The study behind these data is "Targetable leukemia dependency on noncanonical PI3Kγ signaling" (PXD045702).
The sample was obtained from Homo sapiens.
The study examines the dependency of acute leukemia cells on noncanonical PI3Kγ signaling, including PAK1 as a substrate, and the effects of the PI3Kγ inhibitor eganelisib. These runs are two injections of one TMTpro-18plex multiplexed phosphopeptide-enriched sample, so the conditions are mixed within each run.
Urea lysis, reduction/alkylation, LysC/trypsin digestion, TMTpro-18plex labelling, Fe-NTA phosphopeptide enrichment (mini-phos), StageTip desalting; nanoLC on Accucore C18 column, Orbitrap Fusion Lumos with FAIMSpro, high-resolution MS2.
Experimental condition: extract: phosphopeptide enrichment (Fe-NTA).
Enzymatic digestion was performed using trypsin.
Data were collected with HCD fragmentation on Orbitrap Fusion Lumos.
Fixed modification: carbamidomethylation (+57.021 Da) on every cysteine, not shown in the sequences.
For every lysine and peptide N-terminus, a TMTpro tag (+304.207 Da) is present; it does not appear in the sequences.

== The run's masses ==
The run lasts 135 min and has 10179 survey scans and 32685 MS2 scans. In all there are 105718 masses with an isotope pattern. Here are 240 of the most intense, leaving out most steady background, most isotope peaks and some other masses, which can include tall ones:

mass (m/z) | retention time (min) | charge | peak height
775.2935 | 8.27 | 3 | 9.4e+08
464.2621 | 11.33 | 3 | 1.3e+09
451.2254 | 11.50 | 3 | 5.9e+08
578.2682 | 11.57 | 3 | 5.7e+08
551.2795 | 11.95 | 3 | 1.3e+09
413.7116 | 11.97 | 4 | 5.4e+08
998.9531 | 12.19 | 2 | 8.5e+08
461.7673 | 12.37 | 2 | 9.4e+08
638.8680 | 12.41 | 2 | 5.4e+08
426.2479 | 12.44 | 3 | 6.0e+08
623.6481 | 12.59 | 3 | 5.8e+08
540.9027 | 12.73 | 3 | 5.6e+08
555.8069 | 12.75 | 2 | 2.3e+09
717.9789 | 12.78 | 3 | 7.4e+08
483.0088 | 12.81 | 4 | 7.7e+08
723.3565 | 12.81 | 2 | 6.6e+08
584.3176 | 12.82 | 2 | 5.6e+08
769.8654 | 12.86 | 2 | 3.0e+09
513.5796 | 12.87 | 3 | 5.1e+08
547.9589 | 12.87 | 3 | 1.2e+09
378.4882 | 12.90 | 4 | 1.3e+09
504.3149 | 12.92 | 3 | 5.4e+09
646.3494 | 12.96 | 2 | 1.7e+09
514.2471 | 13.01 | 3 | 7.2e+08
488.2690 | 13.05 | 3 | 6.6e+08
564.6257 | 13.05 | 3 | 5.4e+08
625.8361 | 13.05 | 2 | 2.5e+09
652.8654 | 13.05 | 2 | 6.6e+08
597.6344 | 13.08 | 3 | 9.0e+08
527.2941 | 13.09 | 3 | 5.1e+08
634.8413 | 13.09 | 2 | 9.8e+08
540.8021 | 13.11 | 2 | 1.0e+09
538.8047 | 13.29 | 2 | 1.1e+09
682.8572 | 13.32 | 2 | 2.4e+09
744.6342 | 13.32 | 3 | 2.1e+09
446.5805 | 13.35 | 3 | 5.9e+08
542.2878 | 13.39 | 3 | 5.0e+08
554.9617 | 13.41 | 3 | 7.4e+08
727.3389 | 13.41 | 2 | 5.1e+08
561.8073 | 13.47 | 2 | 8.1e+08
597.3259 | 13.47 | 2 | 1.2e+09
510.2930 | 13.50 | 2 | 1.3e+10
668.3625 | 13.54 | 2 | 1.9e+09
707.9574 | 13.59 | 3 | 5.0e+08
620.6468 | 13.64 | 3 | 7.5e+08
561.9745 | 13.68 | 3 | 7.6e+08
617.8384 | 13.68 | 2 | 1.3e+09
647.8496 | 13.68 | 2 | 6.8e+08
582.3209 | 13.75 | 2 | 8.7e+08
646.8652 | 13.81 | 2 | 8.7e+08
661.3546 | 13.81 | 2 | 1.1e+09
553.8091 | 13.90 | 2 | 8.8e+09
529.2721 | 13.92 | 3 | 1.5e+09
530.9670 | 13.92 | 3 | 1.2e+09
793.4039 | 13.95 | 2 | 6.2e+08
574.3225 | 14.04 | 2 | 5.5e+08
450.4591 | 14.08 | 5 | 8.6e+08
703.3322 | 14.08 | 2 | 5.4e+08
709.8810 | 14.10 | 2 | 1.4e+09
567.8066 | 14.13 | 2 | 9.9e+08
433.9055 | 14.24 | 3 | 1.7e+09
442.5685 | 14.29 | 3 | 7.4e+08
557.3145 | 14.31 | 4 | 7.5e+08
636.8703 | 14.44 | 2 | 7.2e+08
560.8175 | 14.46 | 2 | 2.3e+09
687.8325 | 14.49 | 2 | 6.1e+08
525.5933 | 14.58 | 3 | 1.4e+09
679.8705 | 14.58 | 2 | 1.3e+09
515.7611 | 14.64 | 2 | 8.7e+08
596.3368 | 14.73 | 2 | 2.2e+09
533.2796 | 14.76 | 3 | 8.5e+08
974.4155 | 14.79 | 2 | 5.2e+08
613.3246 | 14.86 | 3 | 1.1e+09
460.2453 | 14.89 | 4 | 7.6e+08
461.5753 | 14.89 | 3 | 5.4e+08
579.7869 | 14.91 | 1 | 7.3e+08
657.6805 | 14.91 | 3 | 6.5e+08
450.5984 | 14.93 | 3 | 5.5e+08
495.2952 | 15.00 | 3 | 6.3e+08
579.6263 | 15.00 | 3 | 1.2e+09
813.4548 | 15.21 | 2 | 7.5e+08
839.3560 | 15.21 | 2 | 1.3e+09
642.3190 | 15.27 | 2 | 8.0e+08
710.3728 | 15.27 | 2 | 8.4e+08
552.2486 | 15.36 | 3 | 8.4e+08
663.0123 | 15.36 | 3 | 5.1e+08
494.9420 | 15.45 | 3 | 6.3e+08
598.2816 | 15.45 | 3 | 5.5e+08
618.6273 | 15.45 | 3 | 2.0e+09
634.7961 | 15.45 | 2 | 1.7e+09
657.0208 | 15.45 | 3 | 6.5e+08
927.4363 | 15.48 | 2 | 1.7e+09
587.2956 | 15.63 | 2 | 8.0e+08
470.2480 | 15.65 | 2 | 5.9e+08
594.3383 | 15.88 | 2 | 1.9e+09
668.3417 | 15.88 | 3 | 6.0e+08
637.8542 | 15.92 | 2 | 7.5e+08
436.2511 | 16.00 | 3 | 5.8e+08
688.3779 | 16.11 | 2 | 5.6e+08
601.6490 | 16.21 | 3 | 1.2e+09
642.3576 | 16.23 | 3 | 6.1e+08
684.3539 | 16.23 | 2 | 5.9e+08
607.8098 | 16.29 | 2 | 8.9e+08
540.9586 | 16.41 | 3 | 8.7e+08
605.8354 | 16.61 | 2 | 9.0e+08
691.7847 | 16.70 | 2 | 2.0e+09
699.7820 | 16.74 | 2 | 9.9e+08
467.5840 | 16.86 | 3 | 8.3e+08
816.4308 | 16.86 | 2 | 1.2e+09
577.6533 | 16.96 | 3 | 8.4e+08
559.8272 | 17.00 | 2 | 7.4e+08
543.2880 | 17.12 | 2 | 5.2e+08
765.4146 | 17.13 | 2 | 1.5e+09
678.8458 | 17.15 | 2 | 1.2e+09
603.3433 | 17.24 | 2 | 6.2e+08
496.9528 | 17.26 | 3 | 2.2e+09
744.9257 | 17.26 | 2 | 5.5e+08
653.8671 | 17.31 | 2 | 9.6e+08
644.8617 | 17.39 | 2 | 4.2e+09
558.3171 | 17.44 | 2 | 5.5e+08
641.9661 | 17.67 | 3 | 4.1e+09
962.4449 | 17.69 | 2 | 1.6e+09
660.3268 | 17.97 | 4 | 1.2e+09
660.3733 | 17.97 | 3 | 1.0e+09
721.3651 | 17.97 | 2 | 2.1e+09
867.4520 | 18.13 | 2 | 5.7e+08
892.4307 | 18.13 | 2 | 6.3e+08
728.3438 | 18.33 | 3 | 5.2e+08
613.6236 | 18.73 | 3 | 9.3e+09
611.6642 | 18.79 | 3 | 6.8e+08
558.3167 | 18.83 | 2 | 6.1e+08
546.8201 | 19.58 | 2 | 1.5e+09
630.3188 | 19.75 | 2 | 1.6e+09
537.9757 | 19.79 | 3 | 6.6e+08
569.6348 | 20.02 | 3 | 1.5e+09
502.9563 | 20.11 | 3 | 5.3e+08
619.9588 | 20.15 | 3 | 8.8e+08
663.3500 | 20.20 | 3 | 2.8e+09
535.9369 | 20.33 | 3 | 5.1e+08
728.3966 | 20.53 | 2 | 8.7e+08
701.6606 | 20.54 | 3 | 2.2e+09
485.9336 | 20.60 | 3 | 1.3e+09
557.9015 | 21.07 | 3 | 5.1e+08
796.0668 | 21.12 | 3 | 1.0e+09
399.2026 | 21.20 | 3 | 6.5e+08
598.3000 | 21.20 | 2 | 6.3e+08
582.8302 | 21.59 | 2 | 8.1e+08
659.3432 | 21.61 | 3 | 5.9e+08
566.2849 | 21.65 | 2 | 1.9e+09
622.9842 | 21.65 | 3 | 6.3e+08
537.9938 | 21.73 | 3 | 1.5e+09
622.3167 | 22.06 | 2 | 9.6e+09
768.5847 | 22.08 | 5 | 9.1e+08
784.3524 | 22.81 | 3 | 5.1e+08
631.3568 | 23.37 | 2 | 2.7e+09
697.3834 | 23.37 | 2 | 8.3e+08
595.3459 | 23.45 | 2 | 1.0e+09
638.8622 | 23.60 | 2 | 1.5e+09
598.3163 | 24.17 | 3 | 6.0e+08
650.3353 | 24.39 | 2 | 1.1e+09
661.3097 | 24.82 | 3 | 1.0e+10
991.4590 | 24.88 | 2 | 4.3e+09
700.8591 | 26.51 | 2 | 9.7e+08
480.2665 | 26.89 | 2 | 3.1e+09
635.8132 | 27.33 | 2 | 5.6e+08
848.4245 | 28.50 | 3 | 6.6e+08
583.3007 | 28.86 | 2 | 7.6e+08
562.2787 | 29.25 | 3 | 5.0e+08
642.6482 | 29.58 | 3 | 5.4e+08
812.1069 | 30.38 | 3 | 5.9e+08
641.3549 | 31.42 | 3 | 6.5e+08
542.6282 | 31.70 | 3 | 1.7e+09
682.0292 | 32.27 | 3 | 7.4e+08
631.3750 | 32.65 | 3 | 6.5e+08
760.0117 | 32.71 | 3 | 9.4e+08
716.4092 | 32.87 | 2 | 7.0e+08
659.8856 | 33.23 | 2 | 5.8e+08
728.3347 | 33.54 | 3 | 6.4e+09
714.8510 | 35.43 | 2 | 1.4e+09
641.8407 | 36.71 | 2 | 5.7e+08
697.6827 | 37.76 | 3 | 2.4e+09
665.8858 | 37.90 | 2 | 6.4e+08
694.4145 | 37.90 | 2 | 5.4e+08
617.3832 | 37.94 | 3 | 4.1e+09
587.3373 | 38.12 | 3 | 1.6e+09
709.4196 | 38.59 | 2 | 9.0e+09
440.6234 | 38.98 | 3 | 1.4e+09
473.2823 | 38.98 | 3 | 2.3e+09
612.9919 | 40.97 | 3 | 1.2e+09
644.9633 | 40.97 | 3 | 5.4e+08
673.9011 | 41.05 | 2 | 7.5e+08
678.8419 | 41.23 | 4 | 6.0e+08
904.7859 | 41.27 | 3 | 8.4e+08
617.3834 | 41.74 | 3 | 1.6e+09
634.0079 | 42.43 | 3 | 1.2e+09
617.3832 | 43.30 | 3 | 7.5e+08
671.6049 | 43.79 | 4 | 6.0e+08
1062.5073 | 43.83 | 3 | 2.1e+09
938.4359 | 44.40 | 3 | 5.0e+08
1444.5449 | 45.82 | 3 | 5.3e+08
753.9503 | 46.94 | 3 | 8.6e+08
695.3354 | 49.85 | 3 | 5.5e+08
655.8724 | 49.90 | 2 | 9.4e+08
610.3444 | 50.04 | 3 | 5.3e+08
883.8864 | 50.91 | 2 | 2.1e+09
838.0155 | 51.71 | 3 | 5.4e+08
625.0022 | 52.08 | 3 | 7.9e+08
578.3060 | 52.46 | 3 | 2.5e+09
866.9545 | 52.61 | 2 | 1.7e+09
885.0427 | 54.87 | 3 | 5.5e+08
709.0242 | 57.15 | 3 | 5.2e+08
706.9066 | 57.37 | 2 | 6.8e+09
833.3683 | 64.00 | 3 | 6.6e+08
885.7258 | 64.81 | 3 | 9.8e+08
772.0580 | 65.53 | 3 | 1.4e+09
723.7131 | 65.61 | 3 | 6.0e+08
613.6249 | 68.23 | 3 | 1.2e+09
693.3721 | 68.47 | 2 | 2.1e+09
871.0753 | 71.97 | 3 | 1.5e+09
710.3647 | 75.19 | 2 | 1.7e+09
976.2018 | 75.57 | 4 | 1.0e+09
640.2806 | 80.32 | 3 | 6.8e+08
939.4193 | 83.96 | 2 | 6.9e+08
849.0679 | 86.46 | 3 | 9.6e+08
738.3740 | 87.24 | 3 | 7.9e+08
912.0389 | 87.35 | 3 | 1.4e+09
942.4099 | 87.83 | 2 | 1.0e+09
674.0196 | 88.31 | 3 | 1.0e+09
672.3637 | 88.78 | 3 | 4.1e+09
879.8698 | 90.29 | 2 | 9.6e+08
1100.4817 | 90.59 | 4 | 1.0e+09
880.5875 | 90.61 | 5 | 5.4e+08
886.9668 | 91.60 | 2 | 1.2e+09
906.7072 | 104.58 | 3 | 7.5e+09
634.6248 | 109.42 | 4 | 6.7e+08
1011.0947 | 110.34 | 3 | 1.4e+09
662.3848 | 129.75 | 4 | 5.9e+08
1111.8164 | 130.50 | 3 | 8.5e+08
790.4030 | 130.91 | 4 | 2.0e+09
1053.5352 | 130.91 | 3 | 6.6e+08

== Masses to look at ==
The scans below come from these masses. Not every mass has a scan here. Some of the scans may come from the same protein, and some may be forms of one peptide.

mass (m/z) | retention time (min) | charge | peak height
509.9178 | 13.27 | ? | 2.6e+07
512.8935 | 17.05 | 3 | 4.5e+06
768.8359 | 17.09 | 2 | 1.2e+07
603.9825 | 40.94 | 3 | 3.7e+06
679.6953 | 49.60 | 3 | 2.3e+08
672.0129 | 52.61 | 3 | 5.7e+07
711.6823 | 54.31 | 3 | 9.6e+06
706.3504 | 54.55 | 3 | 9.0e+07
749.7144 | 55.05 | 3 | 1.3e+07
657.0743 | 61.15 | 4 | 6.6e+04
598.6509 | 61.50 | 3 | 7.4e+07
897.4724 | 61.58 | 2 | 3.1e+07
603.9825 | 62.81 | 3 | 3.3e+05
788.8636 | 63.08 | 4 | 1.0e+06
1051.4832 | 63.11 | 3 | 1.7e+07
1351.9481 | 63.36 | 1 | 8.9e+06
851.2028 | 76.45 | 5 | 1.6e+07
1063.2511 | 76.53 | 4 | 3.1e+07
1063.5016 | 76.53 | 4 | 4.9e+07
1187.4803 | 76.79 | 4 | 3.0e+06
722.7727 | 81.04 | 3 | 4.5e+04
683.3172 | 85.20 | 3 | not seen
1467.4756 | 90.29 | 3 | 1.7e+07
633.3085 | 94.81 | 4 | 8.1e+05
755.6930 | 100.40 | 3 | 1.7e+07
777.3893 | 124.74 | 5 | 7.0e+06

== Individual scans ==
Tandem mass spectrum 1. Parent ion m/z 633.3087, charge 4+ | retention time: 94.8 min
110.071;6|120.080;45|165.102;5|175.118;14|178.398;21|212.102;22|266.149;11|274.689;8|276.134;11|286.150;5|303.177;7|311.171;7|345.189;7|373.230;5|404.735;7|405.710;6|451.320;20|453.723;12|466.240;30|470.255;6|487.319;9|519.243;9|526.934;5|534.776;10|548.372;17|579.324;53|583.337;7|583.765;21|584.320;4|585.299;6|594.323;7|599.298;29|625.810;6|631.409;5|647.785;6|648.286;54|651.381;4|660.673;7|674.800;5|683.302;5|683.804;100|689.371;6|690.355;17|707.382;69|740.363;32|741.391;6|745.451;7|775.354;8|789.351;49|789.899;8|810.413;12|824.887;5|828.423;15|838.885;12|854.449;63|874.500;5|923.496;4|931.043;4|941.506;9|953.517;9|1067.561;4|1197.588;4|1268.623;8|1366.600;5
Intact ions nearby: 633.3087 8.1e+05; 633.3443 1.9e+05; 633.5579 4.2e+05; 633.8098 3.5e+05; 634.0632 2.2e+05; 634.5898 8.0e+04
Fragment ions: 175.118 = y1, 303.177 = y2, 466.240 = y3, 579.324 = y4, 707.382 = y5, 854.449 = y6, 953.517 = y7, 1067.561 = y8, 585.299 = b2, 453.723 = b5++, 519.243 = b6++, 583.765 = b7++, 648.286 = b8++, 1366.600 = b9, 683.804 = b9++, 789.351 = b11++, 838.885 = b12++, 286.150 = y2-NH3, 690.355 = y5-NH3, 487.319 = b2-H3PO4, 404.735 = b5-H3PO4++, 470.255 = b6-H3PO4++, 534.776 = b7-H3PO4++, 1197.588 = b8-H3PO4, 599.298 = b8-H3PO4++, 1268.623 = b9-H3PO4, 674.800 = b9-H2O++, 740.363 = b11-H3PO4++, 789.899 = b12-H3PO4++, 212.102 = int. PN, 276.134 = int. FQ, 311.171 = int. PNV, 110.071 = immonium H, 120.080 = immonium F
Proposed sequence: S[+79.9663]LPSHMEEAPNVFQLYQR
Match confidence: 90%
Competing matches: SLPS[+79.9663]HMEEAPNVFQLYQR - 5%
The doubt is over which residue is modified.

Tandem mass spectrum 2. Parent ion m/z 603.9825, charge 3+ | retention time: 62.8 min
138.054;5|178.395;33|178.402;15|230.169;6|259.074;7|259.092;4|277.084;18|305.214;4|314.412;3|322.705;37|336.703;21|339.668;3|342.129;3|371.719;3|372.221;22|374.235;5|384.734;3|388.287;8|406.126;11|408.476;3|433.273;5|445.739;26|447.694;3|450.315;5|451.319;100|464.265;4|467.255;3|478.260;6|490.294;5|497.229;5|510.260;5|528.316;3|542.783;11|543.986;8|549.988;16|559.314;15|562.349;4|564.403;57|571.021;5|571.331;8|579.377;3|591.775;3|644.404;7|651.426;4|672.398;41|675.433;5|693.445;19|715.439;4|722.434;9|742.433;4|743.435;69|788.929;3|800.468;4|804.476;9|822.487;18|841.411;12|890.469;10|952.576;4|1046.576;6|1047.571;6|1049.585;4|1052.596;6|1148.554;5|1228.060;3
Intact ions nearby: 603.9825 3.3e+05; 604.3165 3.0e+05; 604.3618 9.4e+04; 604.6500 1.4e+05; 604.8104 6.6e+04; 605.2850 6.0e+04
Fragment ions: 451.319 = y1, 564.403 = y2, 693.445 = y3, 822.487 = y4, 433.273 = b1, 490.294 = b2, 841.411 = b5, 675.433 = y3-H2O, 804.476 = y4-H2O, 559.314 = b3-H3PO4, 672.398 = b4-H3PO4, 743.435 = b5-H3PO4, 890.469 = b6-H3PO4, 1148.554 = b8-H3PO4, 259.074 = int. M[+15.9949]E-H2O, 259.092 = int. EE, 277.084 = int. M[+15.9949]E, 406.126 = int. M[+15.9949]EE, 305.214 = intact tag
Proposed sequence: QGS[+79.9663]LAM[+15.9949]EELK
Match confidence: 99%

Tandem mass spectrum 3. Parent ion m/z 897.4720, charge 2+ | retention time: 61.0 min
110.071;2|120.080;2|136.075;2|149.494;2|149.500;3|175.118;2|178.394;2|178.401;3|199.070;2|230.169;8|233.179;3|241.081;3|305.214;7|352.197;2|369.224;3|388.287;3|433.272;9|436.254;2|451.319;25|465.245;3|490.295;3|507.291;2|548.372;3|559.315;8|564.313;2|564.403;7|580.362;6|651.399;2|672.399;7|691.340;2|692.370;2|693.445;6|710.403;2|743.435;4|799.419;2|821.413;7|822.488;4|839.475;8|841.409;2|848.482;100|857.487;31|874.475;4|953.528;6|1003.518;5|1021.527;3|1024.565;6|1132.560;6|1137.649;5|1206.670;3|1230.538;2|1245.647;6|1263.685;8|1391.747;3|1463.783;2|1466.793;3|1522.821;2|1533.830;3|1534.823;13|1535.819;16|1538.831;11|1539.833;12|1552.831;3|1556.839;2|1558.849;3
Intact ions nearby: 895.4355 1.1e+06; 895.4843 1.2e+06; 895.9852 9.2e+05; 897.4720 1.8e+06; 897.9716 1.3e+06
Against scan 2, the neutral mass is about 16.00 Da lighter. The peaks in common include that scan's b1, b2, b5, y1, y2, y3 and y4.
Fragment ions: 451.319 = y1, 564.403 = y2, 693.445 = y3, 822.488 = y4, 953.528 = y5, 1024.565 = y6, 1137.649 = y7, 433.272 = b1, 490.295 = b2, 841.409 = b5, 1230.538 = b8, 1206.670 = y8-H3PO4, 1263.685 = y9-H3PO4, 559.315 = b3-H3PO4, 672.399 = b4-H3PO4, 743.435 = b5-H3PO4, 874.475 = b6-H3PO4, 1003.518 = b7-H3PO4, 1132.560 = b8-H3PO4, 1245.647 = b9-H3PO4, 848.482 = parent-H3PO4++, 305.214 = intact tag
Proposed sequence: QGS[+79.9663]LAMEELK
Match confidence: 99%

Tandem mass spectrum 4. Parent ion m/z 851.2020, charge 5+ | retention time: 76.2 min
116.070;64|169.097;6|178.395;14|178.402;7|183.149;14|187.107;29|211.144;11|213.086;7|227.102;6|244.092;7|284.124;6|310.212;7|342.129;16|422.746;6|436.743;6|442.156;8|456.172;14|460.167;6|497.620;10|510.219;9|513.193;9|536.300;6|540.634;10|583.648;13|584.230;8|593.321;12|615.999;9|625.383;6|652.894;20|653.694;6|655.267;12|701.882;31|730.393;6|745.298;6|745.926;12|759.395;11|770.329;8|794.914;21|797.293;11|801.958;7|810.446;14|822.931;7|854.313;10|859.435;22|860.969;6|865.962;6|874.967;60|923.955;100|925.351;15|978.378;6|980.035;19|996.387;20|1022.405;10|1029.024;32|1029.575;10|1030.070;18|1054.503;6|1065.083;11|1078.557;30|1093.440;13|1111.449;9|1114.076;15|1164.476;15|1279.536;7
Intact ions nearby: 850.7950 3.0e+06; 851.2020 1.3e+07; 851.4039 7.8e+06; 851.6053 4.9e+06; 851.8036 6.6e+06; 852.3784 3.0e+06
Fragment ions: 116.070 = y1, 187.107 = y2, 770.329 = y9, 1111.449 = y12, 1279.536 = y14, 536.300 = b3, 593.321 = b4, 701.882 = b8++, 730.393 = b9++, 794.914 = b10++, 859.435 = b11++, 923.955 = b12++, 1029.024 = b14++, 1078.557 = b15++, 1114.076 = b16++, 169.097 = y2-H2O, 655.267 = y8-H2O, 996.387 = y11-H2O, 1093.440 = y12-H2O, 1164.476 = y13-H2O, 759.395 = b6-H3PO4, 652.894 = b8-H3PO4++, 745.926 = b10-H3PO4++, 810.446 = b11-H3PO4++, 874.967 = b12-H3PO4++, 980.035 = b14-H3PO4++, 1029.575 = b15-H3PO4++, 1065.083 = b16-H3PO4++, 183.149 = int. PL-CO, 211.144 = int. PL, 213.086 = int. PD, 227.102 = int. EP, 244.092 = int. DGA, 284.124 = int. DAP, 310.212 = int. PLV, 342.129 = int. PDE, 456.172 = int. PEGGD, 510.219 = int. PAPDE, 513.193 = int. PEGGDG, 1030.070 = b15-H3PO4++ isotope
Proposed sequence: SGSGPS[+79.9663]LKGEEEPLVASEDGAVDAPAPDEPEGGDGAAP via the M+2 peak
Match confidence: 90%

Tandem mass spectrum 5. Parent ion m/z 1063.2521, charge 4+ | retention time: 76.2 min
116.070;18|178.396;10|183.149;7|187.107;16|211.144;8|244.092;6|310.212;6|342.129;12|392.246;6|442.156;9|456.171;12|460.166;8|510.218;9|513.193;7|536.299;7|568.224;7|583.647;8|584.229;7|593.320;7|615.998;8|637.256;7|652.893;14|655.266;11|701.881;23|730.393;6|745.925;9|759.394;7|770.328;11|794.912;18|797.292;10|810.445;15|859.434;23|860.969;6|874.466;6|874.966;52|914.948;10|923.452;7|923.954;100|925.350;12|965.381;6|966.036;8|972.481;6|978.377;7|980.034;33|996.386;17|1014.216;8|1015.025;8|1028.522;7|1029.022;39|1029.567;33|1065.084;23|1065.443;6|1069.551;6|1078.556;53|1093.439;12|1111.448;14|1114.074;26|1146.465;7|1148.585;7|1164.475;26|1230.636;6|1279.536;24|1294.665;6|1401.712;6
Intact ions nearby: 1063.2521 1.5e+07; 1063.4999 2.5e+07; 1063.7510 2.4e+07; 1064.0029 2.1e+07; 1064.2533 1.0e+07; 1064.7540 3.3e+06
Fragment ions: 116.070 = y1, 187.107 = y2, 770.328 = y9, 1111.448 = y12, 1279.536 = y14, 392.246 = b1, 536.299 = b3, 593.320 = b4, 701.881 = b8++, 730.393 = b9++, 794.912 = b10++, 859.434 = b11++, 923.954 = b12++, 972.481 = b13++, 1029.022 = b14++, 1078.556 = b15++, 1114.074 = b16++, 655.266 = y8-H2O, 996.386 = y11-H2O, 1093.439 = y12-H2O, 1164.475 = y13-H2O, 759.394 = b6-H3PO4, 652.893 = b8-H3PO4++, 745.925 = b10-H3PO4++, 810.445 = b11-H3PO4++, 874.966 = b12-H3PO4++, 914.948 = b12-H2O++, 980.034 = b14-H3PO4++, 1029.567 = b15-H3PO4++, 1069.551 = b15-H2O++, 1065.084 = b16-H3PO4++, 1148.585 = b17-H2O++, 1230.636 = b19-H3PO4++, 1294.665 = b21-H3PO4++, 1401.712 = b23-H3PO4++, 183.149 = int. PL-CO, 211.144 = int. PL, 244.092 = int. DGA, 310.212 = int. PLV, 342.129 = int. PDE, 456.171 = int. PEGGD, 510.218 = int. PAPDE, 513.193 = int. PEGGDG, 568.224 = int. PDEPE
Proposed sequence: SGSGPS[+79.9663]LKGEEEPLVASEDGAVDAPAPDEPEGGDGAAP
Match confidence: 99%

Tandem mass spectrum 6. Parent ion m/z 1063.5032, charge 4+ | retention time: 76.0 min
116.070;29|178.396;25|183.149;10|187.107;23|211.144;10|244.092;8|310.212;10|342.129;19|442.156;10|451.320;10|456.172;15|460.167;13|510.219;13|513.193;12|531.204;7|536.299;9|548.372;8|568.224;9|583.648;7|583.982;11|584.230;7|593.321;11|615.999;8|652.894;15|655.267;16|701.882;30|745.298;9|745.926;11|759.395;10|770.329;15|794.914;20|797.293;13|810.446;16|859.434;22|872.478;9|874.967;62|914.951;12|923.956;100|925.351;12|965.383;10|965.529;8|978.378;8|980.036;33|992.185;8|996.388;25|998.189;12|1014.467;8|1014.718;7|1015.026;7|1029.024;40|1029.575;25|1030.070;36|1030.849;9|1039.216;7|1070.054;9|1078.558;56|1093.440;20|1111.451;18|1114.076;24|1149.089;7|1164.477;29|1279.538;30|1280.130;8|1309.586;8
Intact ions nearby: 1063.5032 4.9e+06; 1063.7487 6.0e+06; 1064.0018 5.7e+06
Fragment ions: 116.070 = y1, 187.107 = y2, 770.329 = y9, 1111.451 = y12, 1279.538 = y14, 536.299 = b3, 593.321 = b4, 701.882 = b8++, 794.914 = b10++, 859.434 = b11++, 923.956 = b12++, 1029.024 = b14++, 1078.558 = b15++, 1114.076 = b16++, 655.267 = y8-H2O, 996.388 = y11-H2O, 1093.440 = y12-H2O, 1164.477 = y13-H2O, 759.395 = b6-H3PO4, 872.478 = b7-H3PO4, 652.894 = b8-H3PO4++, 745.926 = b10-H3PO4++, 810.446 = b11-H3PO4++, 874.967 = b12-H3PO4++, 914.951 = b12-H2O++, 980.036 = b14-H3PO4++, 1029.575 = b15-H3PO4++, 1070.054 = b15-NH3++, 1149.089 = b17-NH3++, 183.149 = int. PL-CO, 211.144 = int. PL, 244.092 = int. DGA, 310.212 = int. PLV, 342.129 = int. PDE, 456.172 = int. PEGGD, 510.219 = int. PAPDE, 513.193 = int. PEGGDG, 568.224 = int. PDEPE, 1030.070 = b15-H3PO4++ isotope
Proposed sequence: SGSGPS[+79.9663]LKGEEEPLVASEDGAVDAPAPDEPEGGDGAAP via the M+1 peak
Match confidence: 90%

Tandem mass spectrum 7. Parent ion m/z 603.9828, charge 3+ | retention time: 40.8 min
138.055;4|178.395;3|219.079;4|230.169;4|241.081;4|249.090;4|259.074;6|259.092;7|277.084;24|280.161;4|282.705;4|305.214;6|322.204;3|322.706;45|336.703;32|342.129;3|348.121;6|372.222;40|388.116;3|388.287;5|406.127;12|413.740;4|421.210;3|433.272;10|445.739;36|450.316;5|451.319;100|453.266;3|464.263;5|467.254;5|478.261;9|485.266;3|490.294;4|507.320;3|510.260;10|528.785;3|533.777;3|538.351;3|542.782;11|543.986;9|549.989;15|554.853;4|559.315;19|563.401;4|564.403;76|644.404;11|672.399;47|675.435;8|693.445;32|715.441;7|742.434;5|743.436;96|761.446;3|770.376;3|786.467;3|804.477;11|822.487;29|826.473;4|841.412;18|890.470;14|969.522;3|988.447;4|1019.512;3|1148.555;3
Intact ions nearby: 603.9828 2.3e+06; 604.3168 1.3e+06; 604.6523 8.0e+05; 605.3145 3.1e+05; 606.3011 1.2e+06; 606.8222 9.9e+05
Same precursor as scan 2, but 22 min earlier. The peaks in common include that scan's b1, b2, b5, y1, y2, y3 and y4.
Fragment ions: 451.319 = y1, 564.403 = y2, 282.705 = y2++, 693.445 = y3, 822.487 = y4, 969.522 = y5, 485.266 = y5++, 433.272 = b1, 490.294 = b2, 770.376 = b4, 841.412 = b5, 988.447 = b6, 675.435 = y3-H2O, 804.477 = y4-H2O, 453.266 = y5-CH4SO++, 559.315 = b3-H3PO4, 672.399 = b4-H3PO4, 743.436 = b5-H3PO4, 890.470 = b6-H3PO4, 1019.512 = b7-H3PO4, 1148.555 = b8-H3PO4, 219.079 = int. AM[+15.9949], 241.081 = int. EE-H2O, 249.090 = int. M[+15.9949]E-CO, 259.074 = int. M[+15.9949]E-H2O, 259.092 = int. EE, 277.084 = int. M[+15.9949]E, 348.121 = int. AM[+15.9949]E, 388.116 = int. M[+15.9949]EE-H2O, 406.127 = int. M[+15.9949]EE, 305.214 = intact tag
Proposed sequence: QGS[+79.9663]LAM[+15.9949]EELK
Match confidence: 99%

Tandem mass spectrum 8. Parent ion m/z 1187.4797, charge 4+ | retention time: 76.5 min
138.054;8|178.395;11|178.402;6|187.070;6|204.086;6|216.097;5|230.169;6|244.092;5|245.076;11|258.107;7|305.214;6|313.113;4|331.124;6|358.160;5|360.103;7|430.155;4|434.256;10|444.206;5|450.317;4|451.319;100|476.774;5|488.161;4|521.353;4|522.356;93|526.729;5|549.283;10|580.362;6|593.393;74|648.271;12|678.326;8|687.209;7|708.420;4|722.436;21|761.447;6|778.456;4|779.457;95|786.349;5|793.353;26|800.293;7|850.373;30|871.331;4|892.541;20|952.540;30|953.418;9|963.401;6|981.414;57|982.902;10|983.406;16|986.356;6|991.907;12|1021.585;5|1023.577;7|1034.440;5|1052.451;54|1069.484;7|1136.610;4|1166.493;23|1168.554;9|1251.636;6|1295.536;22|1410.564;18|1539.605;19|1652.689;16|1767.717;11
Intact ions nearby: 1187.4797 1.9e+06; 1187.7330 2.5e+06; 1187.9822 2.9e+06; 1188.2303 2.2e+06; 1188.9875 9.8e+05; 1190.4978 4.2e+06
Fragment ions: 451.319 = y1, 522.356 = y2, 593.393 = y3, 722.436 = y4, 779.457 = y5, 892.541 = y6, 1021.585 = y7, 1136.610 = y8, 1251.636 = y9, 434.256 = b1, 549.283 = b2, 678.326 = b3, 793.353 = b4, 850.373 = b5, 981.414 = b6, 1052.451 = b7, 1166.493 = b8, 1295.536 = b9, 1410.564 = b10, 1539.605 = b11, 1652.689 = b12, 1767.717 = b13, 761.447 = y5-H2O, 963.401 = b6-H2O, 1034.440 = b7-H2O, 953.418 = a6, 187.070 = int. DA, 216.097 = int. NT, 244.092 = int. NE, 245.076 = int. DE, 258.107 = int. GEA, 313.113 = int. DNT-H2O, 331.124 = int. DNT, 358.160 = int. DEL, 360.103 = int. DED, 430.155 = int. ANED, 444.206 = int. LDNT, 488.161 = int. NEDE, 305.214 = intact tag
Proposed sequence: EDEDGMANEDELDNTYTGS[+79.9663]GDEDALS[+79.9663]EEDDELGEAAK
Match confidence: 30%
Competing matches: EDEDGMANEDELDNTYT[+79.9663]GS[+79.9663]GDEDALSEEDDELGEAAK - 15%; EDEDGMANEDELDNTYT[+79.9663]GSGDEDALS[+79.9663]EEDDELGEAAK - 10%; EDEDGMANEDELDNT[+79.9663]YTGS[+79.9663]GDEDALSEEDDELGEAAK - 10%
The doubt is over which residue is modified.

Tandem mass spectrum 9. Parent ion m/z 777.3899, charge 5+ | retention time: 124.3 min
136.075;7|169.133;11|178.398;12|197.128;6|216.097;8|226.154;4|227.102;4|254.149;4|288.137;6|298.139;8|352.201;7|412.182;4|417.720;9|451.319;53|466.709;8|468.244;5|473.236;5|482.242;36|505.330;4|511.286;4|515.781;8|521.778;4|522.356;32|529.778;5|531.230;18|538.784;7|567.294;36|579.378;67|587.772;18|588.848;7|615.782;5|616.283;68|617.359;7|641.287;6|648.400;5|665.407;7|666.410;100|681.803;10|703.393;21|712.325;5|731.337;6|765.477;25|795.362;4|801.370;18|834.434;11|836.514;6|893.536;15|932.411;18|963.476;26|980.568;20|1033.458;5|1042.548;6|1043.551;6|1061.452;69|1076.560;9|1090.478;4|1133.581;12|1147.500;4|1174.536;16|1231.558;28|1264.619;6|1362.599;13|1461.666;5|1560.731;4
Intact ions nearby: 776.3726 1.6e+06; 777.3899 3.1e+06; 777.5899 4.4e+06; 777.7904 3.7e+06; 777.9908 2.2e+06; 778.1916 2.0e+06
Fragment ions: 451.319 = y1, 522.356 = y2, 579.378 = y3, 666.410 = y4, 765.477 = y5, 836.514 = y6, 893.536 = y7, 980.568 = y8, 588.848 = y10++, 617.359 = y11++, 1133.581 = y23++, 505.330 = b2, 801.370 = b4, 932.411 = b5, 1061.452 = b6, 1174.536 = b7, 1231.558 = b8, 1362.599 = b9, 1461.666 = b10, 1560.731 = b11, 648.400 = y4-H2O, 703.393 = b4-H3PO4, 834.434 = b5-H3PO4, 963.476 = b6-H3PO4, 1076.560 = b7-H3PO4, 1264.619 = b9-H3PO4, 1033.458 = a6, 169.133 = int. PV-CO, 197.128 = int. PV, 216.097 = int. TGG, 227.102 = int. PE, 254.149 = int. GPV, 288.137 = int. GMV, 298.139 = int. PEA, 511.286 = int. PVSGAV, 136.075 = immonium Y
Proposed sequence: SLS[+79.9663]EMEIGMVVGGPEASAAATGGYGPVSGAVSGAK
Match confidence: 95%

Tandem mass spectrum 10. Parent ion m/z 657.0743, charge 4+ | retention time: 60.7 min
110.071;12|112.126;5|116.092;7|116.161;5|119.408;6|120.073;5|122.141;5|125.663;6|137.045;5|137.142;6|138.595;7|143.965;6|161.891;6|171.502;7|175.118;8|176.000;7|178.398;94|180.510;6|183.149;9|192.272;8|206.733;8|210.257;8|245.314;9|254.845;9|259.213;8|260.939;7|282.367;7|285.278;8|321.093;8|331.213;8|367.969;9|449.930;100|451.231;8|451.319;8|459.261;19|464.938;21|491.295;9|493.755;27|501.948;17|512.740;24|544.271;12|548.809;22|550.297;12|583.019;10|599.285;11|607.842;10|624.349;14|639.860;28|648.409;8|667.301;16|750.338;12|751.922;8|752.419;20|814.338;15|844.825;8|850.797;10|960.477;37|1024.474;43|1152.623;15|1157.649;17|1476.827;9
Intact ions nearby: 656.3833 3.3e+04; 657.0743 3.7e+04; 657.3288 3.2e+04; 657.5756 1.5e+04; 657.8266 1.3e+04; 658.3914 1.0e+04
Fragment ions: 175.118 = y1, 451.231 = y3, 667.301 = y5, 814.338 = y6, 1024.474 = y8, 512.740 = y8++, 491.295 = b3++, 548.809 = b4++, 750.338 = y6-CH4SO, 960.477 = y8-CH4SO, 639.860 = b6-H3PO4++, 752.419 = b8-H3PO4++
Proposed sequence: EKDDLS[+79.9663]PQPLM[+15.9949]TDFER
Match confidence: 99%

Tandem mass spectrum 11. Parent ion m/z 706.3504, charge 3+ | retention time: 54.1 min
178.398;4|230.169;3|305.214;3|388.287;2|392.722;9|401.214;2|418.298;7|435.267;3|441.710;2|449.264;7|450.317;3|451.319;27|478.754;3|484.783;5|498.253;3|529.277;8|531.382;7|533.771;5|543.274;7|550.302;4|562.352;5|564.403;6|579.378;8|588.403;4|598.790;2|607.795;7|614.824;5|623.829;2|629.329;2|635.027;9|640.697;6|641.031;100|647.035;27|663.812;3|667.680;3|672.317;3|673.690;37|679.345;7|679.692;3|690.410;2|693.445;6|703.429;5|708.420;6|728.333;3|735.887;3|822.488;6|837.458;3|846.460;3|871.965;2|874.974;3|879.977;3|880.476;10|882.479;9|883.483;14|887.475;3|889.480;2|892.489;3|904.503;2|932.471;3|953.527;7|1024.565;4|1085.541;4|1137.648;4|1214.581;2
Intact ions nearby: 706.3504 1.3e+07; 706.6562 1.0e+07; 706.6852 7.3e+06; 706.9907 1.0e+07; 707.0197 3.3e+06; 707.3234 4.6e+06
Against scan 3, the neutral mass is about 323.10 Da heavier. Recurring here: scan 3's y1, y2, y3, y4, y5, y6 and y7.
Fragment ions: 451.319 = y1, 564.403 = y2, 693.445 = y3, 822.488 = y4, 953.527 = y5, 1024.565 = y6, 1137.648 = y7, 441.710 = b5-H3PO4++, 498.253 = b6-H3PO4++, 533.771 = b7-H3PO4++, 663.812 = b9-H3PO4++, 728.333 = b10-H3PO4++, 673.690 = parent-H3PO4+++, 305.214 = intact tag
Proposed sequence: S[+79.9663]RQGS[+79.9663]LAMEELK
Match confidence: 99%

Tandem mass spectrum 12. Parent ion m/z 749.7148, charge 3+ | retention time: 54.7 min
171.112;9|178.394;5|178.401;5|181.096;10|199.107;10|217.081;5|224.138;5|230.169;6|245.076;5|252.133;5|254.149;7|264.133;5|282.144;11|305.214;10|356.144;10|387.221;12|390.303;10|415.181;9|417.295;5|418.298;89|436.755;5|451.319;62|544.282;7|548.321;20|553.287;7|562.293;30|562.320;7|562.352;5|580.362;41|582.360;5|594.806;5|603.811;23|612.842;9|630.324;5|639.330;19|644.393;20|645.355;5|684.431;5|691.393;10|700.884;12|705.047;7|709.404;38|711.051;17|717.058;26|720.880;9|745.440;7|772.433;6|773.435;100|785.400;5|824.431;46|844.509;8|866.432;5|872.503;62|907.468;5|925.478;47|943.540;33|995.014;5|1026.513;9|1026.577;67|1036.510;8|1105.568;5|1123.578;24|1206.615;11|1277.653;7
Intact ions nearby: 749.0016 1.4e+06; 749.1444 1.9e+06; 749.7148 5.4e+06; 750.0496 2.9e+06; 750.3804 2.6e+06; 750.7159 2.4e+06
Fragment ions: 451.319 = y1, 580.362 = y2, 709.404 = y3, 824.431 = y4, 925.478 = y5, 1123.578 = y7, 562.293 = y7++, 418.298 = b1, 644.393 = b3, 773.435 = b4, 872.503 = b5, 943.540 = b6, 562.352 = y2-H2O, 691.393 = y3-H2O, 907.468 = y5-H2O, 1105.568 = y7-H2O, 553.287 = y7-H2O++, 1206.615 = y8-H3PO4, 603.811 = y8-H3PO4++, 1277.653 = y9-H3PO4, 639.330 = y9-H3PO4++, 866.432 = y13-H3PO4++, 1026.577 = b7-H3PO4, 390.303 = a1, 745.440 = a4, 844.509 = a5, 717.058 = parent-H3PO4+++, 171.112 = int. VA, 181.096 = int. PT-H2O, 199.107 = int. PT, 217.081 = int. TD, 245.076 = int. DE, 356.144 = int. PEE, 415.181 = int. PTTD, 305.214 = intact tag
Proposed sequence: LPEEVAT[+79.9663]PTTDEEK
Match confidence: 99%

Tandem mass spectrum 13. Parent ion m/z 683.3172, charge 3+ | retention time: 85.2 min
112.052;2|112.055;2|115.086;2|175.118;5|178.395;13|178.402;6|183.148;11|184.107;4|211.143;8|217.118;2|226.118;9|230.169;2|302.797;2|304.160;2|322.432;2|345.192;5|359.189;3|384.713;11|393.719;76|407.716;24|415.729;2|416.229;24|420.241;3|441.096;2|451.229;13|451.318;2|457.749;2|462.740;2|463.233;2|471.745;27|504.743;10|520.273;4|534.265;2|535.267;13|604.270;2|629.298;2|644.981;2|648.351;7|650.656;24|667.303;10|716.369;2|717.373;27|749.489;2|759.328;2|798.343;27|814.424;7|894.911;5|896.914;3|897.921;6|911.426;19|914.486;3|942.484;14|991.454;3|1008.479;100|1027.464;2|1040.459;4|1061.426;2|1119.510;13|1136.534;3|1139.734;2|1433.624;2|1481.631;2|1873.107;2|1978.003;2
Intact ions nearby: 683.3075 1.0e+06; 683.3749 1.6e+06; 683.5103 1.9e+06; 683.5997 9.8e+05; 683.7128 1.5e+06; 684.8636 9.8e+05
Relative to scan 10, the neutral mass is about 577.34 Da lighter. Shared peaks include that scan's y1, y3 and y5.
Fragment ions: 175.118 = y1, 304.160 = y2, 451.229 = y3, 226.118 = y3++, 667.303 = y5, 798.343 = y6, 911.426 = y7, 1008.479 = y8, 504.743 = y8++, 1136.534 = y9, 420.241 = b1, 535.267 = b2, 648.351 = b3, 1040.459 = b6, 991.454 = y8-NH3, 717.373 = b4-H3PO4, 814.424 = b5-H3PO4, 942.484 = b6-H3PO4, 1119.510 = b7-H2O, 650.656 = parent-H3PO4+++, 183.148 = int. PL-CO, 211.143 = int. PL
Proposed sequence: DDLS[+79.9663]PQPLMTDFER
Match confidence: 99%

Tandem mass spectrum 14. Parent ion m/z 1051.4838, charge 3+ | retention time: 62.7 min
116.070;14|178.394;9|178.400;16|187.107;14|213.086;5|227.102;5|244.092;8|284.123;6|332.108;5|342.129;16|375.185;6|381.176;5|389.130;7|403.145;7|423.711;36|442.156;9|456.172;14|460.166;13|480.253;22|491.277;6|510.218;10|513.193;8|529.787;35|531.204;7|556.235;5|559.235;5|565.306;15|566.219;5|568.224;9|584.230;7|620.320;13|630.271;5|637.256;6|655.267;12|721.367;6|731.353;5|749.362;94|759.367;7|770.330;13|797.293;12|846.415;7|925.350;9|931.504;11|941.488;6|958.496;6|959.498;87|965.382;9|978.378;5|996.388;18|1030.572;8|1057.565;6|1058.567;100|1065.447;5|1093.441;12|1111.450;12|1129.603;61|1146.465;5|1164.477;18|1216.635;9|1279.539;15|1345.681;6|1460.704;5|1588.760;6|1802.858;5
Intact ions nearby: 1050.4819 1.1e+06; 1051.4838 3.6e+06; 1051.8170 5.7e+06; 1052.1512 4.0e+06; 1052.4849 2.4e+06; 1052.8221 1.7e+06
Compared with scan 5, this peptide measures about 1097.55 Da lighter. Recurring here: scan 5's y1, y2, y9, y12 and y14.
Fragment ions: 116.070 = y1, 187.107 = y2, 770.330 = y9, 1111.450 = y12, 1279.539 = y14, 491.277 = b2, 620.320 = b3, 749.362 = b4, 846.415 = b5, 959.498 = b6, 1058.567 = b7, 1129.603 = b8, 1216.635 = b9, 1345.681 = b10, 1460.704 = b11, 1588.760 = b13, 1802.858 = b15, 655.267 = y8-H2O, 996.388 = y11-H2O, 1093.441 = y12-H2O, 1164.477 = y13-H2O, 731.353 = b4-H2O, 941.488 = b6-H2O, 721.367 = a4, 931.504 = a6, 1030.572 = a7, 213.086 = int. PD, 227.102 = int. EP, 244.092 = int. DGA, 284.123 = int. DAP, 332.108 = int. SED, 342.129 = int. PDE, 381.176 = int. PAPD, 389.130 = int. SEDG, 403.145 = int. ASED, 456.172 = int. PEGGD, 510.218 = int. PAPDE, 513.193 = int. PEGGDG, 568.224 = int. PDEPE
Proposed sequence: GEEEPLVASEDGAVDAPAPDEPEGGDGAAP
Match confidence: 99%

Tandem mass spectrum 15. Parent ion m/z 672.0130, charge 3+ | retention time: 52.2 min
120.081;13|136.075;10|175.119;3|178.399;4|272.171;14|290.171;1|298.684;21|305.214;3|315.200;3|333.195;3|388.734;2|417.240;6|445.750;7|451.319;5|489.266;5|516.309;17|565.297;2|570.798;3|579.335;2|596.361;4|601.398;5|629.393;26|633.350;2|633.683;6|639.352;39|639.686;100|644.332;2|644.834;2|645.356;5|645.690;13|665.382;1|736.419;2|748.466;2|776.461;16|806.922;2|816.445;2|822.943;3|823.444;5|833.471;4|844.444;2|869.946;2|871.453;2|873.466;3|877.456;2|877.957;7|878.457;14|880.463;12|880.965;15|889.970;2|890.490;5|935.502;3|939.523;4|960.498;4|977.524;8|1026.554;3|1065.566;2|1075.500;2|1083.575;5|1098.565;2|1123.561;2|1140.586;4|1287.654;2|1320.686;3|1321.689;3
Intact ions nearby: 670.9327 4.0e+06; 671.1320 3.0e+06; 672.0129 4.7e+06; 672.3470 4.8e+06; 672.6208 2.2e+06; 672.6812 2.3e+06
Fragment ions: -
Proposed sequence: unknown

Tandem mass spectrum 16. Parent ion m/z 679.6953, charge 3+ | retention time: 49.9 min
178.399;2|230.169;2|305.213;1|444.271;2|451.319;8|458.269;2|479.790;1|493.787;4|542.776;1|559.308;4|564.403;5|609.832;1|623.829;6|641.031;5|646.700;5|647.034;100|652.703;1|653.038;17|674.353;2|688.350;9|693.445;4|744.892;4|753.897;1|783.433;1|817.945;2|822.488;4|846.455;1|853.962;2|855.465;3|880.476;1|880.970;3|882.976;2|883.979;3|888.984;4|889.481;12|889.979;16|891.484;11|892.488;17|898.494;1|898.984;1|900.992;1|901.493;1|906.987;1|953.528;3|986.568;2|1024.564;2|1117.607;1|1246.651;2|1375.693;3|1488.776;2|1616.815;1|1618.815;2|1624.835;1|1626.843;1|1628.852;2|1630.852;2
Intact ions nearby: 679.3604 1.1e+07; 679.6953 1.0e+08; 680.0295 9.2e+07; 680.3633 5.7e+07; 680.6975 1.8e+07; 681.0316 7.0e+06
Relative to scan 11, the neutral mass is about 79.97 Da lighter. Shared peaks include that scan's y1, y2, y3, y4, y5 and y6.
Fragment ions: 451.319 = y1, 564.403 = y2, 693.445 = y3, 822.488 = y4, 953.528 = y5, 1024.564 = y6, 542.776 = b7++, 458.269 = b6-H3PO4++, 986.568 = b7-H3PO4, 493.787 = b7-H3PO4++, 1117.607 = b8-H3PO4, 559.308 = b8-H3PO4++, 1246.651 = b9-H3PO4, 623.829 = b9-H3PO4++, 1375.693 = b10-H3PO4, 688.350 = b10-H3PO4++, 1488.776 = b11-H3PO4, 744.892 = b11-H3PO4++, 647.034 = parent-H3PO4+++, 305.213 = intact tag
Proposed sequence: SRQGS[+79.9663]LAMEELK
Match confidence: 55%
Competing matches: S[+79.9663]RQGSLAMEELK - 40%
The doubt is over which residue is modified.

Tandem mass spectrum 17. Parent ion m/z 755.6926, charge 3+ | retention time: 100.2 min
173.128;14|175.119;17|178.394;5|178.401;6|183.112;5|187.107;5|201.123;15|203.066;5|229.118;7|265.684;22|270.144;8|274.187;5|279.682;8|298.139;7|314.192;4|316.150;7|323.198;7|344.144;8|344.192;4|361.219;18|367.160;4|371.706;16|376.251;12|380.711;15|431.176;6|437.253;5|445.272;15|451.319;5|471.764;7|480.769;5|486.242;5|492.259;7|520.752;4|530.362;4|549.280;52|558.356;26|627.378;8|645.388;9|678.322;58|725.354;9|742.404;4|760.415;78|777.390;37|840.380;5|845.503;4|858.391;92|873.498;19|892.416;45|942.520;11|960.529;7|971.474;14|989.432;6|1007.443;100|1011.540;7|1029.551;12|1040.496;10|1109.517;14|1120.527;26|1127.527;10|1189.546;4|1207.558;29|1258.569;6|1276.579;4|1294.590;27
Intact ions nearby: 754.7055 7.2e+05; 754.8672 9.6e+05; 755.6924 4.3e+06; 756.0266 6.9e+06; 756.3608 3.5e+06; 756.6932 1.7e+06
Fragment ions: 175.119 = y1, 274.187 = y2, 361.219 = y3, 492.259 = y4, 549.280 = y5, 678.322 = y6, 777.390 = y7, 892.416 = y8, 1007.443 = y9, 1120.527 = y10, 1207.558 = y11, 1294.590 = y12, 376.251 = b1, 858.391 = b5, 971.474 = b6, 344.192 = y3-NH3, 989.432 = y9-H2O, 1189.546 = y11-H2O, 1276.579 = y12-H2O, 445.272 = b2-H3PO4, 558.356 = b3-H3PO4, 645.388 = b4-H3PO4, 725.354 = b4-H2O, 760.415 = b5-H3PO4, 840.380 = b5-H2O, 873.498 = b6-H3PO4, 960.529 = b7-H3PO4, 1040.496 = b7-H2O, 1127.527 = b8-H2O, 173.128 = int. LS-CO, 183.112 = int. LS-H2O, 187.107 = int. SV, 201.123 = int. LS, 203.066 = int. SD, 229.118 = int. DL, 298.139 = int. LSD-H2O, 316.150 = int. LSD, 344.144 = int. LDD, 431.176 = int. SLDD
Proposed sequence: AS[+79.9663]LSDLSSLDDVEGMSVR
Match confidence: 99%

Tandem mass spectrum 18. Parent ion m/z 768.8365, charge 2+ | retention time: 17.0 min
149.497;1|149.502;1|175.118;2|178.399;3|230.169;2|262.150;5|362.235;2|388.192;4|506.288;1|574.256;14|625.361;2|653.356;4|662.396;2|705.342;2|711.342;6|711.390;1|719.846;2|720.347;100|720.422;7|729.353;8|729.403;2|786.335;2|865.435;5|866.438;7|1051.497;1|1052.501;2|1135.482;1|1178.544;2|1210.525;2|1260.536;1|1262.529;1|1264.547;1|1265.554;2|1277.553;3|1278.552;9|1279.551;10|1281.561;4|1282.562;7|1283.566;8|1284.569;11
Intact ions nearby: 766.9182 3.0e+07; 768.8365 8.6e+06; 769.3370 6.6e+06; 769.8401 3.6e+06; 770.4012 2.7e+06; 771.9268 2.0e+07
Fragment ions: 175.118 = y1, 262.150 = y2, 362.235 = b1, 506.288 = b3, 653.356 = b4, 865.435 = b6, 1051.497 = b8, 388.192 = y4-H3PO4, 574.256 = y6-H3PO4, 786.335 = y8-H3PO4, 625.361 = a4, 719.846 = parent-H3PO4++
Proposed sequence: GSGFPDGEGS[+79.9663]SR
Match confidence: 95%

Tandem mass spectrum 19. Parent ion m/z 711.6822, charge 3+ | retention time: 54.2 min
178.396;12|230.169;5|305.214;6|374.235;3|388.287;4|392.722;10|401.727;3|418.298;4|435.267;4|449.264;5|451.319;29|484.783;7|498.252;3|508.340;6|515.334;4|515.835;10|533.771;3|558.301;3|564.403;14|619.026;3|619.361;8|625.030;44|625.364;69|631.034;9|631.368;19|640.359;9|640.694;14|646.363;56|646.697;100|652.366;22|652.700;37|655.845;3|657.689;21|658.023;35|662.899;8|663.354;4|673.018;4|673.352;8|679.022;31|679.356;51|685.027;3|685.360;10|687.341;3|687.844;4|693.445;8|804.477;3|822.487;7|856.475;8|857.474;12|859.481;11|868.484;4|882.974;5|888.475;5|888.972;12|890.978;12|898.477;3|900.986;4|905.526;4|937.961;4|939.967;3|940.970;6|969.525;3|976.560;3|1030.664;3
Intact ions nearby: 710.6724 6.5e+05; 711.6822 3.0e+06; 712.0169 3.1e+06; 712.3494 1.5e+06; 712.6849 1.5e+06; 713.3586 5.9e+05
Compared with scan 11, this peptide measures about 16.00 Da heavier. Shared peaks include scan 11's y1, y2, y3 and y4. Moved by the same mass: scan 11's y5 to 969.525.
Fragment ions: 451.319 = y1, 564.403 = y2, 693.445 = y3, 822.487 = y4, 969.525 = y5, 804.477 = y4-H2O, 905.526 = y5-CH4SO, 976.560 = y6-CH4SO, 498.252 = b6-H3PO4++, 533.771 = b7-H3PO4++, 679.022 = parent-H3PO4+++, 305.214 = intact tag, 679.356 = parent-H3PO4+++ isotope
Proposed sequence: S[+79.9663]RQGS[+79.9663]LAM[+15.9949]EELK
Match confidence: 90%

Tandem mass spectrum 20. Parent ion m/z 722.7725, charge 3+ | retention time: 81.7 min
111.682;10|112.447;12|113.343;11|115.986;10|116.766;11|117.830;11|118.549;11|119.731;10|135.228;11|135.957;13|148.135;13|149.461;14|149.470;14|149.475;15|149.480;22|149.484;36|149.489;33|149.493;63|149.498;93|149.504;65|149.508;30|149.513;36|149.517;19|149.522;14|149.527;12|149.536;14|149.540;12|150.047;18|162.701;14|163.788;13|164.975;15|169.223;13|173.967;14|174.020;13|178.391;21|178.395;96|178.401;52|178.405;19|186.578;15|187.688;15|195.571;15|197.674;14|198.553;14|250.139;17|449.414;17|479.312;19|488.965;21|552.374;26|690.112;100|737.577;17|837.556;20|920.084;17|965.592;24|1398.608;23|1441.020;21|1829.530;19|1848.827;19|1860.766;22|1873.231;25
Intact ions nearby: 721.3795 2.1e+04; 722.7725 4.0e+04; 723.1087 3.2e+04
Fragment ions: -
Proposed sequence: no peptide assigned

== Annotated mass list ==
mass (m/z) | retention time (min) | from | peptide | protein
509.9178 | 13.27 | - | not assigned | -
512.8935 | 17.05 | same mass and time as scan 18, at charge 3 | GSGFPDGEGS[+79.9663]SR | SPN
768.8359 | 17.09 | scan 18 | GSGFPDGEGS[+79.9663]SR | SPN
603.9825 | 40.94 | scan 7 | QGS[+79.9663]LAM[+15.9949]EELK | SPN
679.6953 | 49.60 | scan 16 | SRQGS[+79.9663]LAMEELK (site uncertain) | SPN
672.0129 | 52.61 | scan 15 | not assigned | -
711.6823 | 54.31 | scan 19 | S[+79.9663]RQGS[+79.9663]LAM[+15.9949]EELK | SPN
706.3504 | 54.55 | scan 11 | S[+79.9663]RQGS[+79.9663]LAMEELK | SPN
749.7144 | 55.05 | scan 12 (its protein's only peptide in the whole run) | LPEEVAT[+79.9663]PTTDEEK | POLR1A (rests on one peptide)
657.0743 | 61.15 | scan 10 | EKDDLS[+79.9663]PQPLM[+15.9949]TDFER | VPS13D
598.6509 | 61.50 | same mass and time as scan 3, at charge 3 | QGS[+79.9663]LAMEELK | SPN
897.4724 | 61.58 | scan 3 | QGS[+79.9663]LAMEELK | SPN
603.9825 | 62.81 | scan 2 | QGS[+79.9663]LAM[+15.9949]EELK | SPN
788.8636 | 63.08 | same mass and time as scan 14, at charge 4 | GEEEPLVASEDGAVDAPAPDEPEGGDGAAP | SPN
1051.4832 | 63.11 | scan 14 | GEEEPLVASEDGAVDAPAPDEPEGGDGAAP | SPN
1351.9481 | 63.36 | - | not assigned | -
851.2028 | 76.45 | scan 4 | SGSGPS[+79.9663]LKGEEEPLVASEDGAVDAPAPDEPEGGDGAAP via the M+2 peak | SPN
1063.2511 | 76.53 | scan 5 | SGSGPS[+79.9663]LKGEEEPLVASEDGAVDAPAPDEPEGGDGAAP | SPN
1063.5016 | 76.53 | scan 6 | SGSGPS[+79.9663]LKGEEEPLVASEDGAVDAPAPDEPEGGDGAAP via the M+1 peak | SPN
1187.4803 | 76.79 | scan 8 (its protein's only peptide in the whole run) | EDEDGMANEDELDNTYTGS[+79.9663]GDEDALS[+79.9663]EEDDELGEAAK (only a guess) | TUT7, if the peptide is right (rests on one peptide)
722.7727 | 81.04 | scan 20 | not assigned | -
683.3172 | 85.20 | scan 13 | DDLS[+79.9663]PQPLMTDFER | VPS13D
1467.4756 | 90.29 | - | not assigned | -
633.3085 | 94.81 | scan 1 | S[+79.9663]LPSHMEEAPNVFQLYQR (site uncertain) | VPS13D
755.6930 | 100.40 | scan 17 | AS[+79.9663]LSDLSSLDDVEGMSVR | RNF34
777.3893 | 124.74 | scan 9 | SLS[+79.9663]EMEIGMVVGGPEASAAATGGYGPVSGAVSGAK | SRF

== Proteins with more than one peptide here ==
- Scans 1, 10 and 13: 3 peptides of Intermembrane lipid transfer protein VPS13D (VPS13D, Q5THJ4). These scans cover residues 1133-1148 and 1724-1741 of its 4388 residues.
- Scans 2, 3, 4, 5, 6, 7, 11, 14, 16, 18 and 19: 5 peptides of Leukosialin (SPN, P16150). These scans cover residues 327-338 and 351-400 of its 400 residues.